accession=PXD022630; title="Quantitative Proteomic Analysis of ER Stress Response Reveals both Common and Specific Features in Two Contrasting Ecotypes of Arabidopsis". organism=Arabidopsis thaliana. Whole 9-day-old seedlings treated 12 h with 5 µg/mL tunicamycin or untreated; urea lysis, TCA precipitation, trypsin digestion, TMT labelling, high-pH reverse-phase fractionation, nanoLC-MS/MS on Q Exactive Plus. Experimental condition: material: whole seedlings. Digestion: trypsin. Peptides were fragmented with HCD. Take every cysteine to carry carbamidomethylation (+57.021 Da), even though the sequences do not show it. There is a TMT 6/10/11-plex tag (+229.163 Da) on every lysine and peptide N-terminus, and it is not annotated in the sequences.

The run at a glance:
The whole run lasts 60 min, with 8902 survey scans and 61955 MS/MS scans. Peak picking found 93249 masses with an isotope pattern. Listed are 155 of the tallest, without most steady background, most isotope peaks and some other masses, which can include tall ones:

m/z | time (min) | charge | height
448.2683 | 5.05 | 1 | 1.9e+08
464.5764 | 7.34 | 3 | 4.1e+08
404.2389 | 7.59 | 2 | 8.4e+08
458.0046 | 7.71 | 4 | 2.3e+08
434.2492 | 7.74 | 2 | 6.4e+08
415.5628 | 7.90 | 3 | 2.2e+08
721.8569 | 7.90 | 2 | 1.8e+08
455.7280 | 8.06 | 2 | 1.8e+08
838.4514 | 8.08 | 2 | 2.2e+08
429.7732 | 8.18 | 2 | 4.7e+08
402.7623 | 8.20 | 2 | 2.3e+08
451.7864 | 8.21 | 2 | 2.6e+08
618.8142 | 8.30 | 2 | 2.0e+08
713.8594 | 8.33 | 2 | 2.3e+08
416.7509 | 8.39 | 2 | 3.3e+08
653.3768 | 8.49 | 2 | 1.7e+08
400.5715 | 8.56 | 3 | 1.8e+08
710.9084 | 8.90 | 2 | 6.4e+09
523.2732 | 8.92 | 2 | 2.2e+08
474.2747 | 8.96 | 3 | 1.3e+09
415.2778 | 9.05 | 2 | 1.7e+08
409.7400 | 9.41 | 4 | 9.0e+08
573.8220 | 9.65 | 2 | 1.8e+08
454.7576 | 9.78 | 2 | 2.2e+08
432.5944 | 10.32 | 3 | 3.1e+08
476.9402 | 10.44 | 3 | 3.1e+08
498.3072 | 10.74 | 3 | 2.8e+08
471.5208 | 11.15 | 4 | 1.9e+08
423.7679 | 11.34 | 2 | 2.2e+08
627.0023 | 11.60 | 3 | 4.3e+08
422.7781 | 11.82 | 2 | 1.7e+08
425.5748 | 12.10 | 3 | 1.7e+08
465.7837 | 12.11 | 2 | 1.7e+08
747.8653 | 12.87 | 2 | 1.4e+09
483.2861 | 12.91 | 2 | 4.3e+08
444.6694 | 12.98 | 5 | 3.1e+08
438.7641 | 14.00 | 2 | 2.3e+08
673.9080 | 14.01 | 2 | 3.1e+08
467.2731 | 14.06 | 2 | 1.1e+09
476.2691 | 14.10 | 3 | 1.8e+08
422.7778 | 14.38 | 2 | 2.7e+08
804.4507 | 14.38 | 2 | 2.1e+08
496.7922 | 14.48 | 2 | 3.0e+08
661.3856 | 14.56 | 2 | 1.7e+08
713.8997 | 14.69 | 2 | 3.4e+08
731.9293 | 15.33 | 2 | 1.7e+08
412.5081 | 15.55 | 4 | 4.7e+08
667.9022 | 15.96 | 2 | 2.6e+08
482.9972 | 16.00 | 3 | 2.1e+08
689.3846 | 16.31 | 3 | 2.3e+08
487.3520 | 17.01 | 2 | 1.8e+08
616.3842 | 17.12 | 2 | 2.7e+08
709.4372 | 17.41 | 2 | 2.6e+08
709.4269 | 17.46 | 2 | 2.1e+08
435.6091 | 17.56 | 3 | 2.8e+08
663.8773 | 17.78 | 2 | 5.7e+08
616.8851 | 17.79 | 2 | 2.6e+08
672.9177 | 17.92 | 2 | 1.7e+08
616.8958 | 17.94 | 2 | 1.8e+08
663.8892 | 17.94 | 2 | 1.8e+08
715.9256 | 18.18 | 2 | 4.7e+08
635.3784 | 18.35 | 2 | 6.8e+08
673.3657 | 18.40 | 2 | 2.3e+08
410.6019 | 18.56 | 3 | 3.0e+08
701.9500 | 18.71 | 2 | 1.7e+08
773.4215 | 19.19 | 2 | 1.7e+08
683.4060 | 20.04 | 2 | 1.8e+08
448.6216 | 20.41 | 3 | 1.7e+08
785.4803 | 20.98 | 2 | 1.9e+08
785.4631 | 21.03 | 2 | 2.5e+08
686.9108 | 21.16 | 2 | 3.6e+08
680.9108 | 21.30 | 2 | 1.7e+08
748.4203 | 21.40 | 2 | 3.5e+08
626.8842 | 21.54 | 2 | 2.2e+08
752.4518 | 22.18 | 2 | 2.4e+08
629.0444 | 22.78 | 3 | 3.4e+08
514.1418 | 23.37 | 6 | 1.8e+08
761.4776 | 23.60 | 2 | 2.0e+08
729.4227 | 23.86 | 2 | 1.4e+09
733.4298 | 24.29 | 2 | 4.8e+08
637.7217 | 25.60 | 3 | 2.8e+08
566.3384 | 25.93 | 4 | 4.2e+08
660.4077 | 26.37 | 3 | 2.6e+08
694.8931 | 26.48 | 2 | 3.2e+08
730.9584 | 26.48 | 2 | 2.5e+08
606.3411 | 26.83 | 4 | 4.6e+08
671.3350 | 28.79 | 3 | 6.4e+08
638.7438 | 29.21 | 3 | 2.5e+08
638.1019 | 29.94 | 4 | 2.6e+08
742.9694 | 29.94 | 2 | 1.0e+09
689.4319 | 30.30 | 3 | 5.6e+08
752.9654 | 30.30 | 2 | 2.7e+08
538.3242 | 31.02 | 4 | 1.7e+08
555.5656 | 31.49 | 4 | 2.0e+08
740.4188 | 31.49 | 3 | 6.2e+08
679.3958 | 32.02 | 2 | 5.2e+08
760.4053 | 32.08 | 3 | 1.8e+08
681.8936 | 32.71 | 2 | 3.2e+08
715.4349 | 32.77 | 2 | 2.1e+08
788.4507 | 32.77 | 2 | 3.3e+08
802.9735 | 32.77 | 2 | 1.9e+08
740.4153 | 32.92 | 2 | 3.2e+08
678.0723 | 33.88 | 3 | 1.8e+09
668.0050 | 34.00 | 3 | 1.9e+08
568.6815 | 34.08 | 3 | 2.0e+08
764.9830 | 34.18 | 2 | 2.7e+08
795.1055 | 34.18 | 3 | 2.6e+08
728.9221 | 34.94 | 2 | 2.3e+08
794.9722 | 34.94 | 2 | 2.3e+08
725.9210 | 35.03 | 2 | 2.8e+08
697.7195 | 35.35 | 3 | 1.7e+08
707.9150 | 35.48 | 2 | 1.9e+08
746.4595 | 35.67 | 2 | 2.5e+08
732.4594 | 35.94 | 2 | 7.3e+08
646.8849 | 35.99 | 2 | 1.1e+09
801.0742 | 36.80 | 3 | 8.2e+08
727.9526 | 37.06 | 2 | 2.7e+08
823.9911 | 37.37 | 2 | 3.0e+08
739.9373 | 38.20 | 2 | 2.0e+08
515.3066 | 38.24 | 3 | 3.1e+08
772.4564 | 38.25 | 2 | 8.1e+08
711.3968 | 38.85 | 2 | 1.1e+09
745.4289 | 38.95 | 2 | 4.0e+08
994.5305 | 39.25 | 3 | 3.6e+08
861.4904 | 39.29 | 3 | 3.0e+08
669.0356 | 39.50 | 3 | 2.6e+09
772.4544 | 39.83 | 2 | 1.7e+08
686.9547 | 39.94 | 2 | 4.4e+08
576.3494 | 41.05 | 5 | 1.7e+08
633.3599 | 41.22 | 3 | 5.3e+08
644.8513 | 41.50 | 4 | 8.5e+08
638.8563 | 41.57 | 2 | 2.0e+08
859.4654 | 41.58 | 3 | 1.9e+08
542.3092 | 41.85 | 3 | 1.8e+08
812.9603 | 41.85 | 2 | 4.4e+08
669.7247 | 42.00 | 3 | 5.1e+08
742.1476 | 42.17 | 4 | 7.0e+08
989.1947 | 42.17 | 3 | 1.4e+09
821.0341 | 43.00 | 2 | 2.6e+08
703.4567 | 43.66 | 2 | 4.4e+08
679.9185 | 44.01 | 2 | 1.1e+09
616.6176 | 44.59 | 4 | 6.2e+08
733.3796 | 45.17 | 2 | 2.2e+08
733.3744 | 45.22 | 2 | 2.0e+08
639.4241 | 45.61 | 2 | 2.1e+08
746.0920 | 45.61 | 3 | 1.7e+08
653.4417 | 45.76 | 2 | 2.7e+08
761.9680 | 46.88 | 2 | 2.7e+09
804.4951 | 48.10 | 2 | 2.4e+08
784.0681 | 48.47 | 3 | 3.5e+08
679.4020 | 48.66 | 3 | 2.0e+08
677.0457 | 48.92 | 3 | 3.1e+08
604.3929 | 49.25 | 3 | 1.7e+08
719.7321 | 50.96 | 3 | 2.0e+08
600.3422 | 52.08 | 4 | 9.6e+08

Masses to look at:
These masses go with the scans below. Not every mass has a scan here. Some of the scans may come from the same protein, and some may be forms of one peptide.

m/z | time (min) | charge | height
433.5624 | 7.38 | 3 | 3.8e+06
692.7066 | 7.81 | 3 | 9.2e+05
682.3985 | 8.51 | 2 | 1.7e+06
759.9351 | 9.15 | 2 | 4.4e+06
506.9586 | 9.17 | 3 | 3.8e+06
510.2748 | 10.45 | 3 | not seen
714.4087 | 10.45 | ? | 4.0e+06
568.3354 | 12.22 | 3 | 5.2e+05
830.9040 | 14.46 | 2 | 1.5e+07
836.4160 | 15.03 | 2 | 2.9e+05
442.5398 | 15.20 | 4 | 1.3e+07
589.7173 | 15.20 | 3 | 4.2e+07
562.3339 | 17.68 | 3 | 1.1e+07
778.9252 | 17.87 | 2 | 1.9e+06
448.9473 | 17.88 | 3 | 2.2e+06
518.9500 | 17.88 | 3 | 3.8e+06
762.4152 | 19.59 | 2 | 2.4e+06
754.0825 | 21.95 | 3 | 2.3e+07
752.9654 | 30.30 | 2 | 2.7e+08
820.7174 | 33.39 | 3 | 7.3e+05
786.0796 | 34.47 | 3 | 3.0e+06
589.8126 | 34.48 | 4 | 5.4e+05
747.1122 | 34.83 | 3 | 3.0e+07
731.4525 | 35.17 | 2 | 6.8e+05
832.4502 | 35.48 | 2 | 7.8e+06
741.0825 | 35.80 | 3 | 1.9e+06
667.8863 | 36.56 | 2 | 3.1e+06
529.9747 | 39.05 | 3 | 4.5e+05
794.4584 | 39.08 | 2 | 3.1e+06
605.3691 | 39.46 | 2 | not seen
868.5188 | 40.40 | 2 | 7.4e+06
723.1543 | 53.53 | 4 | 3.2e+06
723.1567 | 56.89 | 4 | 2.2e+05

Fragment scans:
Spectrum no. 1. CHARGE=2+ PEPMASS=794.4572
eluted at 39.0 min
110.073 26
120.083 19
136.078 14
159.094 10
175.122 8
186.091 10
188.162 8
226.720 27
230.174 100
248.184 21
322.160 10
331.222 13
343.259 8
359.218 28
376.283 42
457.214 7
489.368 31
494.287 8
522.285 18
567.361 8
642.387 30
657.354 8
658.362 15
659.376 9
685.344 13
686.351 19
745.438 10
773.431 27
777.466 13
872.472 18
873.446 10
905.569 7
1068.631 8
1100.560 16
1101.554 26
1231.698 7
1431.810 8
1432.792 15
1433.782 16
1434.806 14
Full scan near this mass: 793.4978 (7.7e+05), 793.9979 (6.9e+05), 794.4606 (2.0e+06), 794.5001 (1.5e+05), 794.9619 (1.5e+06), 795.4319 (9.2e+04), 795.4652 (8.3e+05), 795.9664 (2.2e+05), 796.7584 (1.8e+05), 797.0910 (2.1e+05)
Ions assigned:
- 376.283: y1 +K
- 489.368: y2 +L
- 359.218: b1 +E
- 522.285: b2 +Y
- 685.344: b3 +Y
- 331.222: a1
- 494.287: a2
- 657.354: a3
- 136.078: imm. Y
- 159.094: imm. W
- 230.174: intact tag
Plausible peptides:
1) EYYWLDLK [99%]

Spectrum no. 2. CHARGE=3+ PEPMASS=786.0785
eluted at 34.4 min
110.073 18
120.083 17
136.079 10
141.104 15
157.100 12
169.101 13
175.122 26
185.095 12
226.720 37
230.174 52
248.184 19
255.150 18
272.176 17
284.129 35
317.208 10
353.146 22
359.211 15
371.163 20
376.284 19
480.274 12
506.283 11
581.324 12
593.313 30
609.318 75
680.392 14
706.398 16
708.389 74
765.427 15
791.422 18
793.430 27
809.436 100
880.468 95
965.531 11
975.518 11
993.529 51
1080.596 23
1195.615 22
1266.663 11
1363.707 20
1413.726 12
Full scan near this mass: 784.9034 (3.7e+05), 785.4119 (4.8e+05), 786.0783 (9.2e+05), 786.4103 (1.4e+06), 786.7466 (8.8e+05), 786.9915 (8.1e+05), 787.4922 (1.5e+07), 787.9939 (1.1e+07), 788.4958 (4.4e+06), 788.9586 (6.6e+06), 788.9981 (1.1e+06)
Ions assigned:
- 175.122: y1 +R
- 272.176: y2 +P
- 359.211: y3 +S
- 506.283: y4 +F
- 593.313: y5 +S
- 706.398: y6 +L
- 793.430: y7 +S
- 880.468: y8 +S
- 1080.596: y10 +SI
- 1195.615: y11 +D
- 1266.663: y12 +A
- 317.208: b1 +S
- 480.274: b2 +Y
- 609.318: b3 +E
- 708.389: b4 +V
- 809.436: b5 +T
- 993.529: b7 +PS
- 255.150: y2-NH3
- 791.422: b5-H2O
- 975.518: b7-H2O
- 581.324: a3
- 680.392: a4
- 965.531: a7
- 141.104: internal PA-CO
- 157.100: internal PS-CO
- 169.101: internal PA
- 185.095: internal PS
- 284.129: internal PAD
- 371.163: internal SPAD
- 120.083: imm. F
- 136.079: imm. Y
- 230.174: intact tag
Plausible peptides:
1) SYEVTPSPADSISSLSFSPR [99%]

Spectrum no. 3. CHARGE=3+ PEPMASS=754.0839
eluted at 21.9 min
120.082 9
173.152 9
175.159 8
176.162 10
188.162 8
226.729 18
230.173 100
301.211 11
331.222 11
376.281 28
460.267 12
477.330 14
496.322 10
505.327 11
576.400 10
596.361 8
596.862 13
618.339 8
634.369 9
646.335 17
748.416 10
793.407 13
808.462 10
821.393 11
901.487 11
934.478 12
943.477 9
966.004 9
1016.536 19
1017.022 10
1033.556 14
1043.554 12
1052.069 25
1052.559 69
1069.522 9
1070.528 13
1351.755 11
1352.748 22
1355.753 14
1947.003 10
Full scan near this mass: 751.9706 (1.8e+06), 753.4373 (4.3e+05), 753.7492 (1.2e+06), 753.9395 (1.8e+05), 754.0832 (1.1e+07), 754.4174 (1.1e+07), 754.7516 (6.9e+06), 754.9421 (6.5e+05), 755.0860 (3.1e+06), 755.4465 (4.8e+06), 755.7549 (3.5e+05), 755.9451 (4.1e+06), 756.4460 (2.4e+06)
Ions assigned:
- 376.281: y1 +K
- 505.327: y2 +E
- 634.369: y3 +E
- 496.322: y4(2+) +K
- 596.361: y6(2+) +AE
- 331.222: b1 +T
- 460.267: b2 +E
- 646.335: b4 +GE
- 793.407: b5 +F
- 1069.522: b7 +FE
- 934.478: b12-NH3(2+)
- 618.339: a4
- 748.416: p-NH3(3+)
- 120.082: imm. F
- 230.173: intact tag
Plausible peptides:
1) TEGEFFEAEKEEK [99%]

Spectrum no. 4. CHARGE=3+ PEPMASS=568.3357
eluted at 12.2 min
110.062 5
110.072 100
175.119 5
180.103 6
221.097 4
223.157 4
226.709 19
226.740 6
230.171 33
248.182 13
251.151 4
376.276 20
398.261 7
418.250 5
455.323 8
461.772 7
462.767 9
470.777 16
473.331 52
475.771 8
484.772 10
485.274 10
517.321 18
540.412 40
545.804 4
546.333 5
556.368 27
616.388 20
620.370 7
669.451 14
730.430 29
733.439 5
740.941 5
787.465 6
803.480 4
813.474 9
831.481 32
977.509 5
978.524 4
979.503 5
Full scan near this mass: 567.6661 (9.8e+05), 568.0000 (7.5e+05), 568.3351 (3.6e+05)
Ions assigned:
- 376.276: y1 +K
- 473.331: y2 +P
- 620.370: y3 +M[+15.9949]
- 418.250: b2 +ST
- 517.321: b3 +V
- 616.388: b4 +V
- 730.430: b5 +N
- 831.481: b6 +T
- 484.772: b7(2+) +H
- 455.323: y2-H2O
- 556.368: y3-CH4SO
- 669.451: y4-CH4SO
- 813.474: b6-H2O
- 475.771: b7-H2O(2+)
- 803.480: a6
- 546.333: p-CH4SO(3+)
- 223.157: internal HL-CO
- 251.151: internal HL
- 110.072: imm. H
- 230.171: intact tag
- 485.274: b7(2+) 13C
Plausible peptides:
1) STVVNTHLM[+15.9949]PK as its M+2 isotope [90%]

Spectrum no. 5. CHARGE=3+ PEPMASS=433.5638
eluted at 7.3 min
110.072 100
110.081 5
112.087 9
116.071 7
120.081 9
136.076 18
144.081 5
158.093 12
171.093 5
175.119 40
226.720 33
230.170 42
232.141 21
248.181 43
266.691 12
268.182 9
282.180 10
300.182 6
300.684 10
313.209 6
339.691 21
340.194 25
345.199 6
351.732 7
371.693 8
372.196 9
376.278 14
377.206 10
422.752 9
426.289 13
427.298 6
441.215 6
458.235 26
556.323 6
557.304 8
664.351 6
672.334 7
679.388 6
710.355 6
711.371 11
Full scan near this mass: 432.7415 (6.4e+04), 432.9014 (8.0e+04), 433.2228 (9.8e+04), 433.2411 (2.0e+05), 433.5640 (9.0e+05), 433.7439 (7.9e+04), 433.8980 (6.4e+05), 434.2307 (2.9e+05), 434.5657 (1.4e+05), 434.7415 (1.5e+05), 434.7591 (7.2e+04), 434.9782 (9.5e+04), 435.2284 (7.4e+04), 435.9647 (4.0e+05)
Ions assigned:
- 175.119: y1 +R
- 232.141: y2 +G
- 458.235: y4 +PE
- 557.304: y5 +V
- 672.334: y6 +D
- 377.206: b1 +M[+15.9949]
- 371.693: b4(2+) +IHD
- 158.093: y1-NH3
- 426.289: b2-CH4SO
- 110.072: imm. H
- 112.087: imm. R-NH3
- 230.170: intact tag
- 427.298: b2-CH4SO 13C
Plausible peptides:
1) M[+15.9949]IHDVPEGR [90%]

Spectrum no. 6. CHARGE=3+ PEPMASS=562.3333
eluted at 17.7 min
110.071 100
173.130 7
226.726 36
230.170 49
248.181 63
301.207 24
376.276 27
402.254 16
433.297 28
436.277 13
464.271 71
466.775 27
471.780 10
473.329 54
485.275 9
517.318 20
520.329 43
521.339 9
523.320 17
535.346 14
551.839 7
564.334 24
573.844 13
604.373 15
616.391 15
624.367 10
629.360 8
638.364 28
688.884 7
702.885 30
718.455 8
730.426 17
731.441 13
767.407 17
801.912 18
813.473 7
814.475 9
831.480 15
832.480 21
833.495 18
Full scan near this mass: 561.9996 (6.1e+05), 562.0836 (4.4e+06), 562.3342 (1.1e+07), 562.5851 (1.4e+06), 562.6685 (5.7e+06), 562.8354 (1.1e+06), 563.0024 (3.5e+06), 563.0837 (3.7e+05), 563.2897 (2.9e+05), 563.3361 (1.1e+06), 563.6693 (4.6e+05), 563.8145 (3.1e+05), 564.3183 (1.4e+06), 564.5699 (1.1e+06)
Ions assigned:
- 376.276: y1 +K
- 473.329: y2 +P
- 604.373: y3 +M
- 517.318: b3 +STV
- 616.391: b4 +V
- 730.426: b5 +N
- 831.480: b6 +T
- 813.473: b6-H2O
- 110.071: imm. H
- 230.170: intact tag
- 731.441: b5 13C
Plausible peptides:
1) STVVNTHLMPK [90%]

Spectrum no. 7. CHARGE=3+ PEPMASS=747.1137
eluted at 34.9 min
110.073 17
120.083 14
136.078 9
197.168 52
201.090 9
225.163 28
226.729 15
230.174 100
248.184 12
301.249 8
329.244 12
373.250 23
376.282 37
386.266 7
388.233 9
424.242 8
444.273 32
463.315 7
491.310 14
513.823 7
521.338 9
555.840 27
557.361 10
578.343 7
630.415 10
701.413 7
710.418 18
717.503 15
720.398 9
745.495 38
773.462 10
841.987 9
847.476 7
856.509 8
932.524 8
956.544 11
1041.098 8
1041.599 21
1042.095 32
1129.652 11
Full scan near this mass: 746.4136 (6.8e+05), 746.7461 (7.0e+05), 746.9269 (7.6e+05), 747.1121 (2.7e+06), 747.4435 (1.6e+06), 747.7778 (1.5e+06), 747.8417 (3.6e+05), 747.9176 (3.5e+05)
Ions assigned:
- 376.282: y1 +K
- 491.310: y2 +D
- 555.840: y5(2+) +KFD
- 841.987: y11(2+)
- 329.244: b1 +V
- 444.273: b2 +D
- 557.361: b3 +I
- 701.413: b5 +SG
- 1129.652: b9
- 932.524: b13(2+)
- 301.249: a1
- 120.083: imm. F
- 230.174: intact tag
Plausible peptides:
1) VDISGVTLDKFDDK [99%]

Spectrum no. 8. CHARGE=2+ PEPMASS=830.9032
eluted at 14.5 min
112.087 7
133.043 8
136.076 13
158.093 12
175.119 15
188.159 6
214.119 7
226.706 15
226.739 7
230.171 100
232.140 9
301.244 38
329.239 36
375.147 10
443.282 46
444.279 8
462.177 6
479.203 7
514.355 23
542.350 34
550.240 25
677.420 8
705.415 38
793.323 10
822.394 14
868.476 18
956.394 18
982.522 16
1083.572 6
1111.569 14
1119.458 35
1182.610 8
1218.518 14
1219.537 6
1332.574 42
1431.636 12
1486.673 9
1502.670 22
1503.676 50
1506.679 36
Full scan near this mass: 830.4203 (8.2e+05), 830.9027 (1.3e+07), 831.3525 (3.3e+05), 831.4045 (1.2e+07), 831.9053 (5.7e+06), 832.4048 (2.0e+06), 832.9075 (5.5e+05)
Ions assigned:
- 175.119: y1 +R
- 232.140: y2 +G
- 479.203: y4 +SC
- 550.240: y5 +A
- 793.323: y7 +NE
- 956.394: y8 +Y
- 1119.458: y9 +Y
- 1218.518: y10 +V
- 1332.574: y11 +N
- 329.239: b1 +V
- 443.282: b2 +N
- 542.350: b3 +V
- 705.415: b4 +Y
- 868.476: b5 +Y
- 982.522: b6 +N
- 1111.569: b7 +E
- 1182.610: b8 +A
- 1486.673: b11 +SCG
- 158.093: y1-NH3
- 375.147: y3-NH3
- 462.177: y4-NH3
- 301.244: a1
- 514.355: a3
- 677.420: a4
- 1083.572: a7
- 822.394: p-NH3(2+)
- 214.119: internal NV
- 112.087: imm. R-NH3
- 133.043: imm. C(cam)
- 136.076: imm. Y
- 230.171: intact tag
- 444.279: b2 13C
- 1219.537: y10 13C
Plausible peptides:
1) VNVYYNEASCGR [90%]

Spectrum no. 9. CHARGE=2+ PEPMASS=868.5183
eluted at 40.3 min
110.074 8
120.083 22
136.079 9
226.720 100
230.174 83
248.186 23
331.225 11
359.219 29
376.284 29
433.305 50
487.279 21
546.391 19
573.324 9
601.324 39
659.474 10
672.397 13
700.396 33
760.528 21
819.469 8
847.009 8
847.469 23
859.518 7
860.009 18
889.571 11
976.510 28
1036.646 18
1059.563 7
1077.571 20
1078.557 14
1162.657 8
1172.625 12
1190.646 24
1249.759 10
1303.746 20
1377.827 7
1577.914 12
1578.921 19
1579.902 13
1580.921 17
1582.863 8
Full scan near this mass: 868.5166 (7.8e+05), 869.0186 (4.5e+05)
Ions assigned:
- 376.284: y1 +K
- 433.305: y2 +G
- 546.391: y3 +I
- 659.474: y4 +L
- 760.528: y5 +T
- 889.571: y6 +E
- 1036.646: y7 +F
- 1249.759: y9 +NV
- 1377.827: y10 +Q
- 359.219: b1 +E
- 487.279: b2 +Q
- 601.324: b3 +N
- 700.396: b4 +V
- 847.469: b5 +F
- 976.510: b6 +E
- 1077.571: b7 +T
- 1190.646: b8 +L
- 1303.746: b9 +I
- 1172.625: b8-H2O
- 331.225: a1
- 573.324: a3
- 672.397: a4
- 819.469: a5
- 1162.657: a8
- 859.518: p-H2O(2+)
- 860.009: p-NH3(2+)
- 120.083: imm. F
- 230.174: intact tag
- 1078.557: b7 13C
Plausible peptides:
1) EQNVFETLIGK [99%]

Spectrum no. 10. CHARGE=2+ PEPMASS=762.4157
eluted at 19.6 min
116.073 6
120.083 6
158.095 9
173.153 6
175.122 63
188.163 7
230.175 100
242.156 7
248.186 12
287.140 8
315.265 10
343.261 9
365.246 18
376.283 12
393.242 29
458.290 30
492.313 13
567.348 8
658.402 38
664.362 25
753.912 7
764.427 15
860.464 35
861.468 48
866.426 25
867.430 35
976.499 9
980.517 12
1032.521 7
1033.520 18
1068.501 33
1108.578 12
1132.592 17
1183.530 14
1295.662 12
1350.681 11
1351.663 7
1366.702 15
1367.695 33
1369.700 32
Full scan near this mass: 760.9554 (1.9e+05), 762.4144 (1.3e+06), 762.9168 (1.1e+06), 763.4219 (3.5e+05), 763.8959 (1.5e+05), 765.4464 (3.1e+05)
Ions assigned:
- 175.122: y1 +R
- 658.402: y5
- 860.464: y7 +SD
- 1032.521: y9 +GN[+0.9840]
- 393.242: b1 +Y
- 492.313: b2 +V
- 664.362: b4 +GN[+0.9840]
- 866.426: b6 +SD
- 158.095: y1-NH3
- 287.140: y2-NH3
- 365.246: a1
- 230.175: intact tag
Plausible peptides:
1) YVGN[+0.9840]SDLQLER [99%]

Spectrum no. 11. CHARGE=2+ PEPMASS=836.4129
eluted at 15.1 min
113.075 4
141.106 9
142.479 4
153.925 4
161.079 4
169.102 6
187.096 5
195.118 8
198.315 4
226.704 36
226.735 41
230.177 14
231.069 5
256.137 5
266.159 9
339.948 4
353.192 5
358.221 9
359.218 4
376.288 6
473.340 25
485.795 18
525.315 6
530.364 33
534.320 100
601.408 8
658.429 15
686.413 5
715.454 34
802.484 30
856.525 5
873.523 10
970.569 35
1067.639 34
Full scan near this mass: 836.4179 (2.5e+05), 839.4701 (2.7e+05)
Ions assigned: nothing assigned
Plausible peptides: unidentified

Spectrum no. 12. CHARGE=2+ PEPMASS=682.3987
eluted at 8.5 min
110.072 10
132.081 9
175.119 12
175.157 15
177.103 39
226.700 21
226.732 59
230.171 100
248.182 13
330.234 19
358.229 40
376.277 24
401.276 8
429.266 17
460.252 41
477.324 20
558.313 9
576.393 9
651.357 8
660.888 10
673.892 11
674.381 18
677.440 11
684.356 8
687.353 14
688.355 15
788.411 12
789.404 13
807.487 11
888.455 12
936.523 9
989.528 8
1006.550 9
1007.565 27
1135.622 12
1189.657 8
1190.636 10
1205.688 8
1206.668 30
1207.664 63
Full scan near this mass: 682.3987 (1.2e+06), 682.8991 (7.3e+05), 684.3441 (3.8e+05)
Ions assigned:
- 376.277: y1 +K
- 477.324: y2 +T
- 576.393: y3 +V
- 677.440: y4 +T
- 358.229: b1 +Q
- 429.266: b2 +A
- 558.313: b3 +E
- 687.353: b4 +E
- 989.528: y7-NH3
- 330.234: a1
- 401.276: a2
- 230.171: intact tag
Plausible peptides:
1) QAEETVTK [99%]

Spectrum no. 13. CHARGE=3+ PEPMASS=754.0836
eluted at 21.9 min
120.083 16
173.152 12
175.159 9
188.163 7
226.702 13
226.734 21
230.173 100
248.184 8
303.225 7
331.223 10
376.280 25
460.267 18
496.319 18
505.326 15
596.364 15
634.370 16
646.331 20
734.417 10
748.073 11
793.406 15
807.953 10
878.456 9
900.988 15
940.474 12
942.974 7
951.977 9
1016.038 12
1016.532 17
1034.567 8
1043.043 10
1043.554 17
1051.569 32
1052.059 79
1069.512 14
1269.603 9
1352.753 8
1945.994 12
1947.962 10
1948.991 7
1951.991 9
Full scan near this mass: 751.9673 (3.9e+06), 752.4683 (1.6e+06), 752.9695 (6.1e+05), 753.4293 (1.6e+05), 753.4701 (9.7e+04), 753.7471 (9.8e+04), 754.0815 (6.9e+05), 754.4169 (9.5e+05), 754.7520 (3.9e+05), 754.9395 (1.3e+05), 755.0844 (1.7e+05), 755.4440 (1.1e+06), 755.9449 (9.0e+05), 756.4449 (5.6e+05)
Same precursor as scan 3 and at about the same time. Shared peaks include scan 3's b4, b5, b7, y1, y2, y3, y4(2+) and y6(2+).
Ions assigned:
- 376.280: y1 +K
- 505.326: y2 +E
- 634.370: y3 +E
- 496.319: y4(2+) +K
- 596.364: y6(2+) +AE
- 734.417: y8(2+) +FE
- 807.953: y9(2+) +F
- 900.988: y11(2+) +GE
- 331.223: b1 +T
- 460.267: b2 +E
- 646.331: b4 +GE
- 793.406: b5 +F
- 940.474: b6 +F
- 1069.512: b7 +E
- 1269.603: b9 +AE
- 878.456: b11(2+) +KE
- 942.974: b12(2+) +E
- 303.225: a1
- 748.073: p-H2O(3+)
- 120.083: imm. F
- 230.173: intact tag
Plausible peptides:
1) TEGEFFEAEKEEK [99%]

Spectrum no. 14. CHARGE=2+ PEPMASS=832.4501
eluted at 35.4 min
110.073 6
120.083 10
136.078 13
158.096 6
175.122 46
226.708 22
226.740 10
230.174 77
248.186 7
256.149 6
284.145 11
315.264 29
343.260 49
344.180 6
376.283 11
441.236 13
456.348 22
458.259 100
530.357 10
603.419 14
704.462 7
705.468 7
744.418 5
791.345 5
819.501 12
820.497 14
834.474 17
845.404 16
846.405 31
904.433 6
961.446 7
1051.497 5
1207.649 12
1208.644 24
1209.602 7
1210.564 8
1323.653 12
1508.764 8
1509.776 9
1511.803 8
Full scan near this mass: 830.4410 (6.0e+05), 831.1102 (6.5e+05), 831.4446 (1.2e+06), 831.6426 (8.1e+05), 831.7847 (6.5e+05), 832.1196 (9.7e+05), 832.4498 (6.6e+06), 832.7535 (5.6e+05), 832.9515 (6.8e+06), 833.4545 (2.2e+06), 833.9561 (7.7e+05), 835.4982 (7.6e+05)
Ions assigned:
- 175.122: y1 +R
- 458.259: y3 +PW
- 846.405: y7
- 343.260: b1 +I
- 456.348: b2 +I
- 603.419: b3 +F
- 704.462: b4 +T
- 158.096: y1-NH3
- 344.180: y2-NH3
- 441.236: y3-NH3
- 315.264: a1
- 256.149: internal PW-CO
- 284.145: internal PW
- 120.083: imm. F
- 230.174: intact tag
Plausible peptides:
1) IIFTNGSEDPWR [90%]
2) IIFTNGSQDPWR as its M+1 isotope [10%]

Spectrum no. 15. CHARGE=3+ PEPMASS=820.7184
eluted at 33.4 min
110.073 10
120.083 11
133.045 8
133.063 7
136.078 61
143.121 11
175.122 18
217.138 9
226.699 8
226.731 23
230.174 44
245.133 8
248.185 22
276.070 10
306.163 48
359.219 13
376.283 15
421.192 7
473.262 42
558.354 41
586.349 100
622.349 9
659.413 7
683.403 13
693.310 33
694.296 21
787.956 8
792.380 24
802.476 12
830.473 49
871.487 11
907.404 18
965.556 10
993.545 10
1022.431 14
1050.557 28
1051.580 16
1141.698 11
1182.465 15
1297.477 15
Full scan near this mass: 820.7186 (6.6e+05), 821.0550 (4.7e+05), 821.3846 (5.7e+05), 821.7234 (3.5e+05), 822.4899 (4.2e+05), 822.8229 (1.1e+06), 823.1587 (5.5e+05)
Ions assigned:
- 175.122: y1 +R
- 306.163: y2 +M
- 421.192: y3 +D
- 693.310: y6 +GTN
- 792.380: y7 +V
- 907.404: y8 +D
- 1022.431: y9 +N[+0.9840]
- 1182.465: y10 +C
- 1297.477: y11 +D
- 359.219: b1 +E
- 473.262: b2 +N
- 586.349: b3 +I
- 683.403: b4 +P
- 830.473: b5 +F
- 993.545: b6 +Y
- 1050.557: b7 +G
- 558.354: a3
- 802.476: a5
- 965.556: a6
- 217.138: internal PF-CO
- 245.133: internal PF
- 276.070: internal DC
- 120.083: imm. F
- 133.045: imm. C(cam)
- 136.078: imm. Y
- 230.174: intact tag
Plausible peptides:
1) ENIPFYGIDCN[+0.9840]DVGTNDMR [99%]

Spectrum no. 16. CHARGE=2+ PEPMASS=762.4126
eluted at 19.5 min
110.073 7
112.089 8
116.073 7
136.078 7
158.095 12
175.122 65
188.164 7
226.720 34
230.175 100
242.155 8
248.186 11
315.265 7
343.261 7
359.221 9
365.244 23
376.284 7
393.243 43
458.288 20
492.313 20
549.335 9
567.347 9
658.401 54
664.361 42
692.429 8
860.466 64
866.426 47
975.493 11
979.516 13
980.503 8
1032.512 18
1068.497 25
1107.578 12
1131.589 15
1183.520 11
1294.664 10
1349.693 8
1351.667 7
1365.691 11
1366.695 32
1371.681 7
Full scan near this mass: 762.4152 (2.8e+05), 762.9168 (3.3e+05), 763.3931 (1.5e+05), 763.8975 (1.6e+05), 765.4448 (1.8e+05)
The same precursor as scan 10 and at about the same time. The peaks in common include that scan's b1, b2, b4, b6, y1, y5, y7 and y9.
Ions assigned:
- 175.122: y1 +R
- 658.401: y5
- 860.466: y7 +SD
- 975.493: y8 +N[+0.9840]
- 1032.512: y9 +G
- 1131.589: y10 +V
- 393.243: b1 +Y
- 492.313: b2 +V
- 549.335: b3 +G
- 664.361: b4 +N[+0.9840]
- 866.426: b6 +SD
- 979.516: b7 +L
- 1107.578: b8 +Q
- 1349.693: b10 +LE
- 158.095: y1-NH3
- 365.244: a1
- 242.155: internal LQ
- 112.089: imm. R-NH3
- 136.078: imm. Y
- 230.175: intact tag
- 980.503: b7 13C
Plausible peptides:
1) YVGN[+0.9840]SDLQLER [99%]

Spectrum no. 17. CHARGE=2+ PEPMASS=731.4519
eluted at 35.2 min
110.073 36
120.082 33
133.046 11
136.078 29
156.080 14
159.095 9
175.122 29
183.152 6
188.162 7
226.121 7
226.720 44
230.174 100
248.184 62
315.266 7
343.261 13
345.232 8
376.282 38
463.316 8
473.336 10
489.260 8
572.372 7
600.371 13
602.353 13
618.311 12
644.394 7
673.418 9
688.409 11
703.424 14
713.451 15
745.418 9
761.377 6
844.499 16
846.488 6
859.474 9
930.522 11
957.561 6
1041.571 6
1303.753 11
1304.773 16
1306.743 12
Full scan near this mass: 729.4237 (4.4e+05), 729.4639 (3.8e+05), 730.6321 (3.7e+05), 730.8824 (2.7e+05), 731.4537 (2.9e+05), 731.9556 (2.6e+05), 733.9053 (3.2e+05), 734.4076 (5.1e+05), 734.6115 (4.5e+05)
Ions assigned:
- 376.282: y1 +K
- 600.371: b4
- 713.451: b5 +L
- 844.499: b6 +M
- 957.561: b7 +L
- 572.372: a4
- 230.174: intact tag
Plausible peptides:
1) GEALLMLEK [90%]
2) ICIDILEK [5%]

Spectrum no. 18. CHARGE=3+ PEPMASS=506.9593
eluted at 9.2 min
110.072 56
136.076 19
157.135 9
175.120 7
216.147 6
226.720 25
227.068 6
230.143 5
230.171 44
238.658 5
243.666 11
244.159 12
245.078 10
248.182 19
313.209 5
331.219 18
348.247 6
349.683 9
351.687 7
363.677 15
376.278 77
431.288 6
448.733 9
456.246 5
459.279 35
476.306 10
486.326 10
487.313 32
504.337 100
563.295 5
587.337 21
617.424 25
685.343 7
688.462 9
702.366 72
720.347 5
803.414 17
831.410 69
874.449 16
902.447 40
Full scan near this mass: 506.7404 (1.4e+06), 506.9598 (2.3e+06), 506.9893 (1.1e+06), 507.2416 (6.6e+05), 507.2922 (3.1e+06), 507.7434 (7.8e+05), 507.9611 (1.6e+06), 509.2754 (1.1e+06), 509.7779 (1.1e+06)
Ions assigned:
- 376.278: y1 +K
- 504.337: y2 +Q
- 617.424: y3 +I
- 688.462: y4 +A
- 331.219: b1 +T
- 459.279: b2 +Q
- 587.337: b3 +Q
- 702.366: b4 +D
- 831.410: b5 +E
- 902.447: b6 +A
- 486.326: y2-H2O
- 487.313: y2-NH3
- 244.159: y2-NH3(2+)
- 685.343: b4-NH3
- 431.288: a2
- 803.414: a5
- 874.449: a6
- 227.068: internal DE-H2O
- 245.078: internal DE
- 230.171: intact tag
Plausible peptides:
1) TQQDEAIQK [99%]

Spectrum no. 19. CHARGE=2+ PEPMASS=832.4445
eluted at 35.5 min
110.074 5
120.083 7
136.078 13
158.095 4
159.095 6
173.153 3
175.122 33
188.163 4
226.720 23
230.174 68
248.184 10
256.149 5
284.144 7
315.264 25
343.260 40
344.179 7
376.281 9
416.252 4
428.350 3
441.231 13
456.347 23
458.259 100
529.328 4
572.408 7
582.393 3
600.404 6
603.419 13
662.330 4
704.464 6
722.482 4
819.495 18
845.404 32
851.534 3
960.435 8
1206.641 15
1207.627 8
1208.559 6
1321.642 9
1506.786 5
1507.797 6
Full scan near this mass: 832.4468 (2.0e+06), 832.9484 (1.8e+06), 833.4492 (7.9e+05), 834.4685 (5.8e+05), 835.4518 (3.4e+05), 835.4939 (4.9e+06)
Same precursor as scan 14 and at about the same time. Shared peaks include that scan's b1, b2, b3, b4, y1 and y3.
Ions assigned:
- 175.122: y1 +R
- 458.259: y3 +PW
- 960.435: y8
- 1208.559: y10 +FT
- 1321.642: y11 +I
- 343.260: b1 +I
- 456.347: b2 +I
- 603.419: b3 +F
- 704.464: b4 +T
- 1206.641: b9
- 158.095: y1-NH3
- 344.179: y2-NH3
- 441.231: y3-NH3
- 315.264: a1
- 428.350: a2
- 256.149: internal PW-CO
- 284.144: internal PW
- 120.083: imm. F
- 159.095: imm. W
- 230.174: intact tag
- 1207.627: b9 13C
Plausible peptides:
1) IIFTNGSEDPWR [99%]

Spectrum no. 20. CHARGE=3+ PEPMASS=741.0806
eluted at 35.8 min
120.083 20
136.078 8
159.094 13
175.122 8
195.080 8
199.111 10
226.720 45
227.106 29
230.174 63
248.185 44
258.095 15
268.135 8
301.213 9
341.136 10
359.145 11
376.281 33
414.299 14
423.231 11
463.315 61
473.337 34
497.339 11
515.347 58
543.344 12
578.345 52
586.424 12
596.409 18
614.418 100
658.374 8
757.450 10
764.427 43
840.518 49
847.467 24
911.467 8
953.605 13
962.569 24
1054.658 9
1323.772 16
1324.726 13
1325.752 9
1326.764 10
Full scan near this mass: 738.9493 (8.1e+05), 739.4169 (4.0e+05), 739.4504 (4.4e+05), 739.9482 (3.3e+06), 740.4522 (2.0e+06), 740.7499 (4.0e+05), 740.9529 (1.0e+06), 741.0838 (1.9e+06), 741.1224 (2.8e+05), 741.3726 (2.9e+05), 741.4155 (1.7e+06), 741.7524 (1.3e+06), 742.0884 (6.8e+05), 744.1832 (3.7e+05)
Ions assigned:
- 376.281: y1 +K
- 463.315: y2 +S
- 578.345: y3 +D
- 764.427: y4 +W
- 911.467: y5 +M[+15.9949]
- 301.213: b1 +A
- 414.299: b2 +L
- 515.347: b3 +T
- 614.418: b4 +V
- 840.518: b6 +PE
- 953.605: b7 +L
- 1054.658: b8 +T
- 847.467: y5-CH4SO
- 497.339: b3-H2O
- 596.409: b4-H2O
- 586.424: a4
- 199.111: internal PE-CO
- 227.106: internal PE
- 159.094: imm. W
- 230.174: intact tag
Plausible peptides:
1) ALTVPELTQQM[+15.9949]WDSK [99%]

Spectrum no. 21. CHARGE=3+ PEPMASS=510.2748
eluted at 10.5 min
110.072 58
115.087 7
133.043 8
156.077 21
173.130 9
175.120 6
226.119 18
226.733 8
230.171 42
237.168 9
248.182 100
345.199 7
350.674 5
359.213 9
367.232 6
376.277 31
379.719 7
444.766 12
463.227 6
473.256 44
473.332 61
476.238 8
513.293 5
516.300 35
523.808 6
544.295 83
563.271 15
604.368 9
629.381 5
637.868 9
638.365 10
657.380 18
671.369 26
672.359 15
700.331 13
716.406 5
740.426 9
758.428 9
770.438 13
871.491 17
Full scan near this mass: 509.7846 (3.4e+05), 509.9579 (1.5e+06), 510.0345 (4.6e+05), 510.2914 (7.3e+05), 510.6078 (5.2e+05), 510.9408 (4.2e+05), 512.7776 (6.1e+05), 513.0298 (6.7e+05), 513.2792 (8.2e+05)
Ions assigned:
- 376.277: y1 +K
- 473.332: y2 +P
- 237.168: y2(2+)
- 604.368: y3 +M
- 345.199: b1 +D
- 476.238: b2 +M
- 563.271: b3 +S
- 700.331: b4 +H
- 350.674: b4(2+)
- 463.227: b6(2+) +PQ
- 110.072: imm. H
- 230.171: intact tag
Plausible peptides:
1) DMSHPQMPK [99%]

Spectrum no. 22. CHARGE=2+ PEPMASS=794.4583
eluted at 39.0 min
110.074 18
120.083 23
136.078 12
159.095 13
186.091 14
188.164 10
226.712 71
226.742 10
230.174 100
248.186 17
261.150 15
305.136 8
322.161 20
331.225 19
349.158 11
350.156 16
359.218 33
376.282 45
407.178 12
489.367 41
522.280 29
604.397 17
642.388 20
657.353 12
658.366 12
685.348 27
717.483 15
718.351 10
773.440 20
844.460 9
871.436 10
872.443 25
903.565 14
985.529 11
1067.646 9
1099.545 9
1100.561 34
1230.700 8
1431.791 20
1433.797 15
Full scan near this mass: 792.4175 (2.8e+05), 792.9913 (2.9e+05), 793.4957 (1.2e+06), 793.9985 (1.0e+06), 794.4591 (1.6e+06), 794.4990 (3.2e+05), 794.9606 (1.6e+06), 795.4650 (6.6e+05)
Same precursor as scan 1 and at about the same time. The peaks in common include that scan's b1, b2, b3, y1 and y2.
Ions assigned:
- 376.282: y1 +K
- 489.367: y2 +L
- 604.397: y3 +D
- 717.483: y4 +L
- 903.565: y5 +W
- 359.218: b1 +E
- 522.280: b2 +Y
- 685.348: b3 +Y
- 871.436: b4 +W
- 1099.545: b6 +LD
- 331.225: a1
- 657.353: a3
- 136.078: imm. Y
- 159.095: imm. W
- 230.174: intact tag
Plausible peptides:
1) EYYWLDLK [99%]

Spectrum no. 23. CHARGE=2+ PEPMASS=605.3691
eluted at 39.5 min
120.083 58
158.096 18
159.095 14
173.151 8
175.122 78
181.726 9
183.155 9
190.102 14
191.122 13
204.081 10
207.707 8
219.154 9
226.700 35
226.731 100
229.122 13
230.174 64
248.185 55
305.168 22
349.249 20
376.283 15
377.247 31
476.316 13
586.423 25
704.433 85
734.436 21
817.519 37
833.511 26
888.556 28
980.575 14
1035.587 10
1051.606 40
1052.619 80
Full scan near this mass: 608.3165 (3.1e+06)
Ions assigned:
- 175.122: y1 +R
- 734.436: y6
- 833.511: y7 +V
- 377.247: b1 +F
- 476.316: b2 +V
- 704.433: b4 +EV
- 817.519: b5 +L
- 888.556: b6 +A
- 158.096: y1-NH3
- 305.168: y2-NH3
- 349.249: a1
- 229.122: internal VE
- 120.083: imm. F
- 230.174: intact tag
Plausible peptides:
1) FVEVLAFR [95%]

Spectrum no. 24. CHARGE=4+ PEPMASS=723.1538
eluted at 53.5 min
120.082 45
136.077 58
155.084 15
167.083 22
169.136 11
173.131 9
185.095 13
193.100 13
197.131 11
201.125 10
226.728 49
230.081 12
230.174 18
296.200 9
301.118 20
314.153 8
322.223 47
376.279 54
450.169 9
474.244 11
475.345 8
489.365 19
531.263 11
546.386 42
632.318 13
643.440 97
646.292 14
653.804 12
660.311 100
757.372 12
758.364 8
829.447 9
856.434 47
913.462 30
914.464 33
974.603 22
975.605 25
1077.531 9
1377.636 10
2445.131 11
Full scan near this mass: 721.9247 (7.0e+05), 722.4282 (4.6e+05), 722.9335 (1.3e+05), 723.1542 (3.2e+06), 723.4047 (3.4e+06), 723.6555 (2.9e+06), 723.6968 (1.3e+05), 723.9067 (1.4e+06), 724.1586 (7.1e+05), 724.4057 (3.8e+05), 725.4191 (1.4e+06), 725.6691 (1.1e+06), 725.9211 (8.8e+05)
Ions assigned:
- 376.279: y1 +K
- 489.365: y2 +I
- 546.386: y3 +G
- 643.440: y4 +P
- 322.223: y4(2+)
- 974.603: y7 +PSF
- 474.244: b2 +ED
- 531.263: b3 +G
- 660.311: b4 +E
- 856.434: b6 +PV
- 913.462: b7 +G
- 632.318: a4
- 155.084: internal PG
- 167.083: internal PS-H2O
- 169.136: internal PV-CO
- 173.131: internal IS-CO
- 185.095: internal PS
- 197.131: internal PV
- 201.125: internal IS
- 230.081: internal ND
- 301.118: internal NDA
- 450.169: internal GYND
- 646.292: internal PVGYND
- 120.082: imm. F
- 136.077: imm. Y
- 230.174: intact tag
- 914.464: b7 13C
- 975.605: y7 13C
Plausible peptides:
1) EDGEPVGYNDALISILPSFPGIK [60%]
2) EDGEPVGYNDALITVLPSFPGIK [25%]

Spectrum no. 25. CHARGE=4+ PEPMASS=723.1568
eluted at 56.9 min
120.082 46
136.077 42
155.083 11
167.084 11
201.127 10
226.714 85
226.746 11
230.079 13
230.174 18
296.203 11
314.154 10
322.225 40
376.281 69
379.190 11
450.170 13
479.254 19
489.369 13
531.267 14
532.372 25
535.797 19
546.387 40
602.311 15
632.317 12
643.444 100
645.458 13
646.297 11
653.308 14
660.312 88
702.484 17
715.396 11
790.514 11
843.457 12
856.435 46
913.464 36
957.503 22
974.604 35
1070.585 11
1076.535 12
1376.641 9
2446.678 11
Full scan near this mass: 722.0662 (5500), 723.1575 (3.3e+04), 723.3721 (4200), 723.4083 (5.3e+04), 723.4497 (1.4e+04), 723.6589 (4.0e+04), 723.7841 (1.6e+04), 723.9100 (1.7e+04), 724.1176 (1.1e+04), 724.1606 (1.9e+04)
Ions assigned:
- 376.281: y1 +K
- 489.369: y2 +I
- 546.387: y3 +G
- 643.444: y4 +P
- 322.225: y4(2+)
- 790.514: y5 +F
- 974.604: y7 +PS
- 531.267: b3 +EDG
- 660.312: b4 +E
- 856.435: b6 +PV
- 913.464: b7 +G
- 1076.535: b8 +Y
- 1376.641: b11 +NDA
- 632.317: a4
- 155.083: internal PG
- 201.127: internal IS
- 230.079: internal ND
- 450.170: internal GYND
- 646.297: internal PVGYND
- 120.082: imm. F
- 136.077: imm. Y
- 230.174: intact tag
Plausible peptides:
1) EDGEPVGYNDALISILPSFPGIK [60%]
2) EDGEPVGYNDALITVLPSFPGIK [25%]

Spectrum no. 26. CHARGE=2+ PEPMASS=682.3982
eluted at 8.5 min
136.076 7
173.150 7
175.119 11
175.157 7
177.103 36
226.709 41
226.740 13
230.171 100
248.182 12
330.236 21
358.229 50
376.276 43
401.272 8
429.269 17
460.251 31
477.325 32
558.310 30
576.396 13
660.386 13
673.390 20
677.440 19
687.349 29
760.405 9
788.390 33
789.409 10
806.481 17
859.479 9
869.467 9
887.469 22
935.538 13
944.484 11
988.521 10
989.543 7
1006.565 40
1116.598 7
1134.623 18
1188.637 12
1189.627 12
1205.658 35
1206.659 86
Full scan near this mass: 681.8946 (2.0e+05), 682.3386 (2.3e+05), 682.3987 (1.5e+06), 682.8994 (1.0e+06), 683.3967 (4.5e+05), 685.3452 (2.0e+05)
The same precursor as scan 12 and at about the same time. Shared peaks include that scan's b1, b2, b3, b4, y1, y2, y3 and y4.
Ions assigned:
- 376.276: y1 +K
- 477.325: y2 +T
- 576.396: y3 +V
- 677.440: y4 +T
- 806.481: y5 +E
- 935.538: y6 +E
- 1006.565: y7 +A
- 358.229: b1 +Q
- 429.269: b2 +A
- 558.310: b3 +E
- 687.349: b4 +E
- 788.390: b5 +T
- 887.469: b6 +V
- 988.521: b7 +T
- 989.543: y7-NH3
- 869.467: b6-H2O
- 330.236: a1
- 401.272: a2
- 760.405: a5
- 859.479: a6
- 673.390: p-H2O(2+)
- 230.171: intact tag
Plausible peptides:
1) QAEETVTK [90%]

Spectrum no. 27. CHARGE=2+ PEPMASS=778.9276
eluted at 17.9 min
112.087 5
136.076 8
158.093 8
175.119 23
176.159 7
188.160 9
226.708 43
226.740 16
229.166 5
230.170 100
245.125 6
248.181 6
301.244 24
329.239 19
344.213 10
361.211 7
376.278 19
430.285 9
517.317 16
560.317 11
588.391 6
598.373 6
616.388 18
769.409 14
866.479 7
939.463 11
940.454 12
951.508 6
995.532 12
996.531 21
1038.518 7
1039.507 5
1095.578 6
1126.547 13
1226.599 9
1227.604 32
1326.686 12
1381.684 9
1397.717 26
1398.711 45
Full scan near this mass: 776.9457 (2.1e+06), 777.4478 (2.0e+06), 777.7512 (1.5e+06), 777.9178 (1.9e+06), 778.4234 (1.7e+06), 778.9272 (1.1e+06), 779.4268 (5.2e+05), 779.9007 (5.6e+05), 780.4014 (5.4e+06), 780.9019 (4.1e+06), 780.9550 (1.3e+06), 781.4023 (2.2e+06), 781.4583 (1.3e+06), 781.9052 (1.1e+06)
Ions assigned:
- 175.119: y1 +R
- 940.454: y8
- 1039.507: y9 +V
- 1126.547: y10 +S
- 1227.604: y11 +T
- 329.239: b1 +V
- 430.285: b2 +T
- 517.317: b3 +S
- 616.388: b4 +V
- 866.479: b6 +YS
- 995.532: b7 +E
- 1381.684: b11
- 158.093: y1-NH3
- 245.125: y2-NH3
- 598.373: b4-H2O
- 301.244: a1
- 588.391: a4
- 769.409: p-H2O(2+)
- 112.087: imm. R-NH3
- 136.076: imm. Y
- 230.170: intact tag
- 996.531: b7 13C
Plausible peptides:
1) VTSVYSEVQ[+0.9840]ASR as its M+1 isotope [60%]
2) VTSVYSEVQASR as its M+2 isotope [25%]

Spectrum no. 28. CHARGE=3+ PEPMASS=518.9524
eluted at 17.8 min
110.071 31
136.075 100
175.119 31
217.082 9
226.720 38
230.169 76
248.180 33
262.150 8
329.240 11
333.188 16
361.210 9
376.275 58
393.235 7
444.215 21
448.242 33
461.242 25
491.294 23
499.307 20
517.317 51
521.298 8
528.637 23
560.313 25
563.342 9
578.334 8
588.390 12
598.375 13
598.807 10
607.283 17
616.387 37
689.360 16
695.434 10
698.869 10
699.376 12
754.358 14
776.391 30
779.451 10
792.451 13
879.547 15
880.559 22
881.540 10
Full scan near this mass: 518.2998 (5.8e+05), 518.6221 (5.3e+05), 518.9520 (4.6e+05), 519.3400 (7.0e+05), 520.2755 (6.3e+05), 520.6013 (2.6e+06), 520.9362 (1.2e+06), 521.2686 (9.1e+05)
Ions assigned:
- 175.119: y1 +R
- 262.150: y2 +S
- 333.188: y3 +A
- 461.242: y4 +Q
- 560.313: y5 +V
- 689.360: y6 +E
- 776.391: y7 +S
- 329.240: b1 +V
- 517.317: b3 +TS
- 616.387: b4 +V
- 779.451: b5 +Y
- 444.215: y4-NH3
- 499.307: b3-H2O
- 598.375: b4-H2O
- 588.390: a4
- 217.082: internal SE
- 136.075: imm. Y
- 230.169: intact tag
Plausible peptides:
1) VTSVYSEVQASR [99%]

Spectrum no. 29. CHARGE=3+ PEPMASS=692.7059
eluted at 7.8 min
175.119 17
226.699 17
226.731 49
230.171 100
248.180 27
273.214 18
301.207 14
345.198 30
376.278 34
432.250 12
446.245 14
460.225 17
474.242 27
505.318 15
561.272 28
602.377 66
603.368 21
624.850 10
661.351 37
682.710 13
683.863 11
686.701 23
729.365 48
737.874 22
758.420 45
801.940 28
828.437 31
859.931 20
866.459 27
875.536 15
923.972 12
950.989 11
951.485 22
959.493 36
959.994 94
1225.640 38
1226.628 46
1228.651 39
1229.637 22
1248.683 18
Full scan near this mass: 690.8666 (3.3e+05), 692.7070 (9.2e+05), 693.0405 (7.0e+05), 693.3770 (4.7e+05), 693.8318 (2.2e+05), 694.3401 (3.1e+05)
Ions assigned:
- 376.278: y1 +K
- 505.318: y2 +E
- 602.377: y3 +P
- 1248.683: y9
- 624.850: y9(2+)
- 758.420: y12(2+) +PAV
- 801.940: y13(2+) +S
- 866.459: y14(2+) +E
- 345.198: b1 +D
- 474.242: b2 +E
- 561.272: b3 +S
- 729.365: b5 +PA
- 828.437: b6 +V
- 737.874: b12(2+)
- 446.245: a2
- 686.701: p-H2O(3+)
- 230.171: intact tag
Plausible peptides:
1) DESPAVSTSSQRPEK [90%]

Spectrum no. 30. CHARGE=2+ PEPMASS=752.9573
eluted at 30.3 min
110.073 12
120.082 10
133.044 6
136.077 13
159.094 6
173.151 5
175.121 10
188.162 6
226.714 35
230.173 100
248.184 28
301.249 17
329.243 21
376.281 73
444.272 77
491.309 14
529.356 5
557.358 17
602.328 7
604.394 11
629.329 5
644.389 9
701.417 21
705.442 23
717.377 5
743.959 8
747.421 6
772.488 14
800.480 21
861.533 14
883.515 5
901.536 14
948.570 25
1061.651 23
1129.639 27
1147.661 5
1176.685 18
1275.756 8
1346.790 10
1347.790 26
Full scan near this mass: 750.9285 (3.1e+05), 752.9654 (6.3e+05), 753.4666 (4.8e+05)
Relative to scan 7, the neutral mass is about 734.42 Da lighter. Shared peaks include that scan's b1, b2, b3, b5, b9, y1 and y2.
Ions assigned:
- 376.281: y1 +K
- 491.309: y2 +D
- 604.394: y3 +L
- 705.442: y4 +T
- 861.533: y6 +GV
- 948.570: y7 +S
- 1061.651: y8 +I
- 1176.685: y9 +D
- 329.243: b1 +V
- 444.272: b2 +D
- 557.358: b3 +I
- 644.389: b4 +S
- 701.417: b5 +G
- 800.480: b6 +V
- 901.536: b7 +T
- 1129.639: b9 +LD
- 883.515: b7-H2O
- 301.249: a1
- 529.356: a3
- 772.488: a6
- 743.959: p-H2O(2+)
- 230.173: intact tag
Plausible peptides:
1) VDISGVTLDK [99%]

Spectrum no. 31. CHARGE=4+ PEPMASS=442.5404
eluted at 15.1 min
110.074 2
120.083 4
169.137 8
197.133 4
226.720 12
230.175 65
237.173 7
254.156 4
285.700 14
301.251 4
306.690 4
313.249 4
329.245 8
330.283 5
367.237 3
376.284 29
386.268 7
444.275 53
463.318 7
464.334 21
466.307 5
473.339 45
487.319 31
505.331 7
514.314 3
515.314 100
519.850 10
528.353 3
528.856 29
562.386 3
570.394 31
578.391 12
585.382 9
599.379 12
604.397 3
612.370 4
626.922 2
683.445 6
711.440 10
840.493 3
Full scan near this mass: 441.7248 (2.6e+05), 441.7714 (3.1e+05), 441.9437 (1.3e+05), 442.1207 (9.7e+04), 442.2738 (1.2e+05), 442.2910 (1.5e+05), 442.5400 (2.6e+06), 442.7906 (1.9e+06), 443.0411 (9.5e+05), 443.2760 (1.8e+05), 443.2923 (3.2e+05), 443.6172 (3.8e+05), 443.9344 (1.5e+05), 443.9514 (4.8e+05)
Ions assigned:
- 376.284: y1 +K
- 473.339: y2 +P
- 237.173: y2(2+)
- 570.394: y3 +P
- 285.700: y3(2+)
- 464.334: y4(2+) +K
- 528.856: y5(2+) +E
- 578.391: y6(2+) +V
- 626.922: y7(2+) +P
- 329.245: b1 +V
- 444.275: b2 +D
- 515.314: b3 +A
- 612.370: b4 +P
- 711.440: b5 +V
- 840.493: b6 +E
- 599.379: b7(2+) +K
- 519.850: y5-H2O(2+)
- 301.251: a1
- 487.319: a3
- 683.445: a5
- 169.137: internal PV-CO
- 197.133: internal PV
- 230.175: intact tag
Plausible peptides:
1) VDAPVEKPPK [99%]

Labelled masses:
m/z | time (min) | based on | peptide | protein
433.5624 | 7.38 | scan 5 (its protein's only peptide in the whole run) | M[+15.9949]IHDVPEGR | ASHR2 (rests on one peptide)
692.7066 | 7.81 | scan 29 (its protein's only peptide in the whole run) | DESPAVSTSSQRPEK | DTX44 (rests on one peptide)
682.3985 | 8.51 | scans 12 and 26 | QAEETVTK | PFP-BETA2
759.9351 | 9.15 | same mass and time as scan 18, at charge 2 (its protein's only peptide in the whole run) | TQQDEAIQK | 5FCL (rests on one peptide)
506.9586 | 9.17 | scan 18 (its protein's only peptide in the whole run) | TQQDEAIQK | 5FCL (rests on one peptide)
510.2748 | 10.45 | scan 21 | DMSHPQMPK | CCT5
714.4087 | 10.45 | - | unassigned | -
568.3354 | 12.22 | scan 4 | STVVNTHLM[+15.9949]PK as its M+2 isotope | BLP1
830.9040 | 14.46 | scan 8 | VNVYYNEASCGR | TUBB6 (or a close relative)
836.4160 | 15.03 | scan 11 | unassigned | -
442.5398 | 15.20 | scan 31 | VDAPVEKPPK | RPL6B (or a close relative)
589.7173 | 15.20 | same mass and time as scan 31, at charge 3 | VDAPVEKPPK | RPL6B (or a close relative)
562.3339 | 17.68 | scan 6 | STVVNTHLMPK | BLP1
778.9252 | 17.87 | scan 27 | VTSVYSEVQ[+0.9840]ASR as its M+1 isotope (uncertain) | PFP-BETA2
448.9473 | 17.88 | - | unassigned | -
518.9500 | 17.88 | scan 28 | VTSVYSEVQASR | PFP-BETA2
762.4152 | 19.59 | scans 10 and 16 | YVGN[+0.9840]SDLQLER | TUBB6
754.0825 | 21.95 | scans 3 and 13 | TEGEFFEAEKEEK | RPL6B (or a close relative)
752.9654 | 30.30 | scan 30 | VDISGVTLDK | RPL6B (or a close relative)
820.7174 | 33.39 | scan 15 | ENIPFYGIDCN[+0.9840]DVGTNDMR | CCT5
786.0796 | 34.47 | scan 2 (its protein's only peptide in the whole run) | SYEVTPSPADSISSLSFSPR | RAE1 (rests on one peptide)
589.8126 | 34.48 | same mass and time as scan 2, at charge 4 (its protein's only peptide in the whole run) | SYEVTPSPADSISSLSFSPR | RAE1 (rests on one peptide)
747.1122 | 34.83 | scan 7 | VDISGVTLDKFDDK | RPL6B (or a close relative)
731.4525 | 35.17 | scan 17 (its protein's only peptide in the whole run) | GEALLMLEK | Uncharacterized protein At5g12430 (Q94CJ9) (rests on one peptide)
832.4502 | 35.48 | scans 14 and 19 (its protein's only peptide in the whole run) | IIFTNGSEDPWR | EDA2 (rests on one peptide)
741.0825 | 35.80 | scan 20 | ALTVPELTQQM[+15.9949]WDSK | TUBB6
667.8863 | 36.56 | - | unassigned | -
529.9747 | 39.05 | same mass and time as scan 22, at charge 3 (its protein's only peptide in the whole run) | EYYWLDLK | INVE (rests on one peptide)
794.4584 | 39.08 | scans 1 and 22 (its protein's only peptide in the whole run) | EYYWLDLK | INVE (rests on one peptide)
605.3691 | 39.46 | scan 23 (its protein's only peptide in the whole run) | FVEVLAFR | NUDT6 (or a close relative) (rests on one peptide)
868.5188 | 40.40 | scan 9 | EQNVFETLIGK | CCT5
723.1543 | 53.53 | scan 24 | EDGEPVGYNDALISILPSFPGIK (uncertain) | -
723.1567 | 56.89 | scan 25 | EDGEPVGYNDALISILPSFPGIK (uncertain) | -

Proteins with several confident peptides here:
- Scans 3, 7, 13, 30 and 31: 4 peptides of Large ribosomal subunit protein eL6y (RPL6B, Q9C9C6). These scans cover residues 54-63, 146-159 and 172-184 of its 233 residues. Each could also come from a close relative.
- Scans 8, 10, 16 and 20: 3 peptides of Tubulin beta-6 chain (TUBB6, P29514). These scans cover residues 36-58 and 283-297 of its 449 residues. 1 of the peptides could also come from a close relative.
- Scans 9, 15 and 21: 3 peptides of T-complex protein 1 subunit epsilon (CCT5, O04450). These scans cover residues 229-237 and 480-509 of its 535 residues.
- Scans 12, 26, 27 and 28: 2 peptides of Pyrophosphate--fructose 6-phosphate 1-phosphotransferase subunit beta 2 (PFP-BETA2, F4JGR5). These scans cover residues 26-37 and 182-189 of its 569 residues.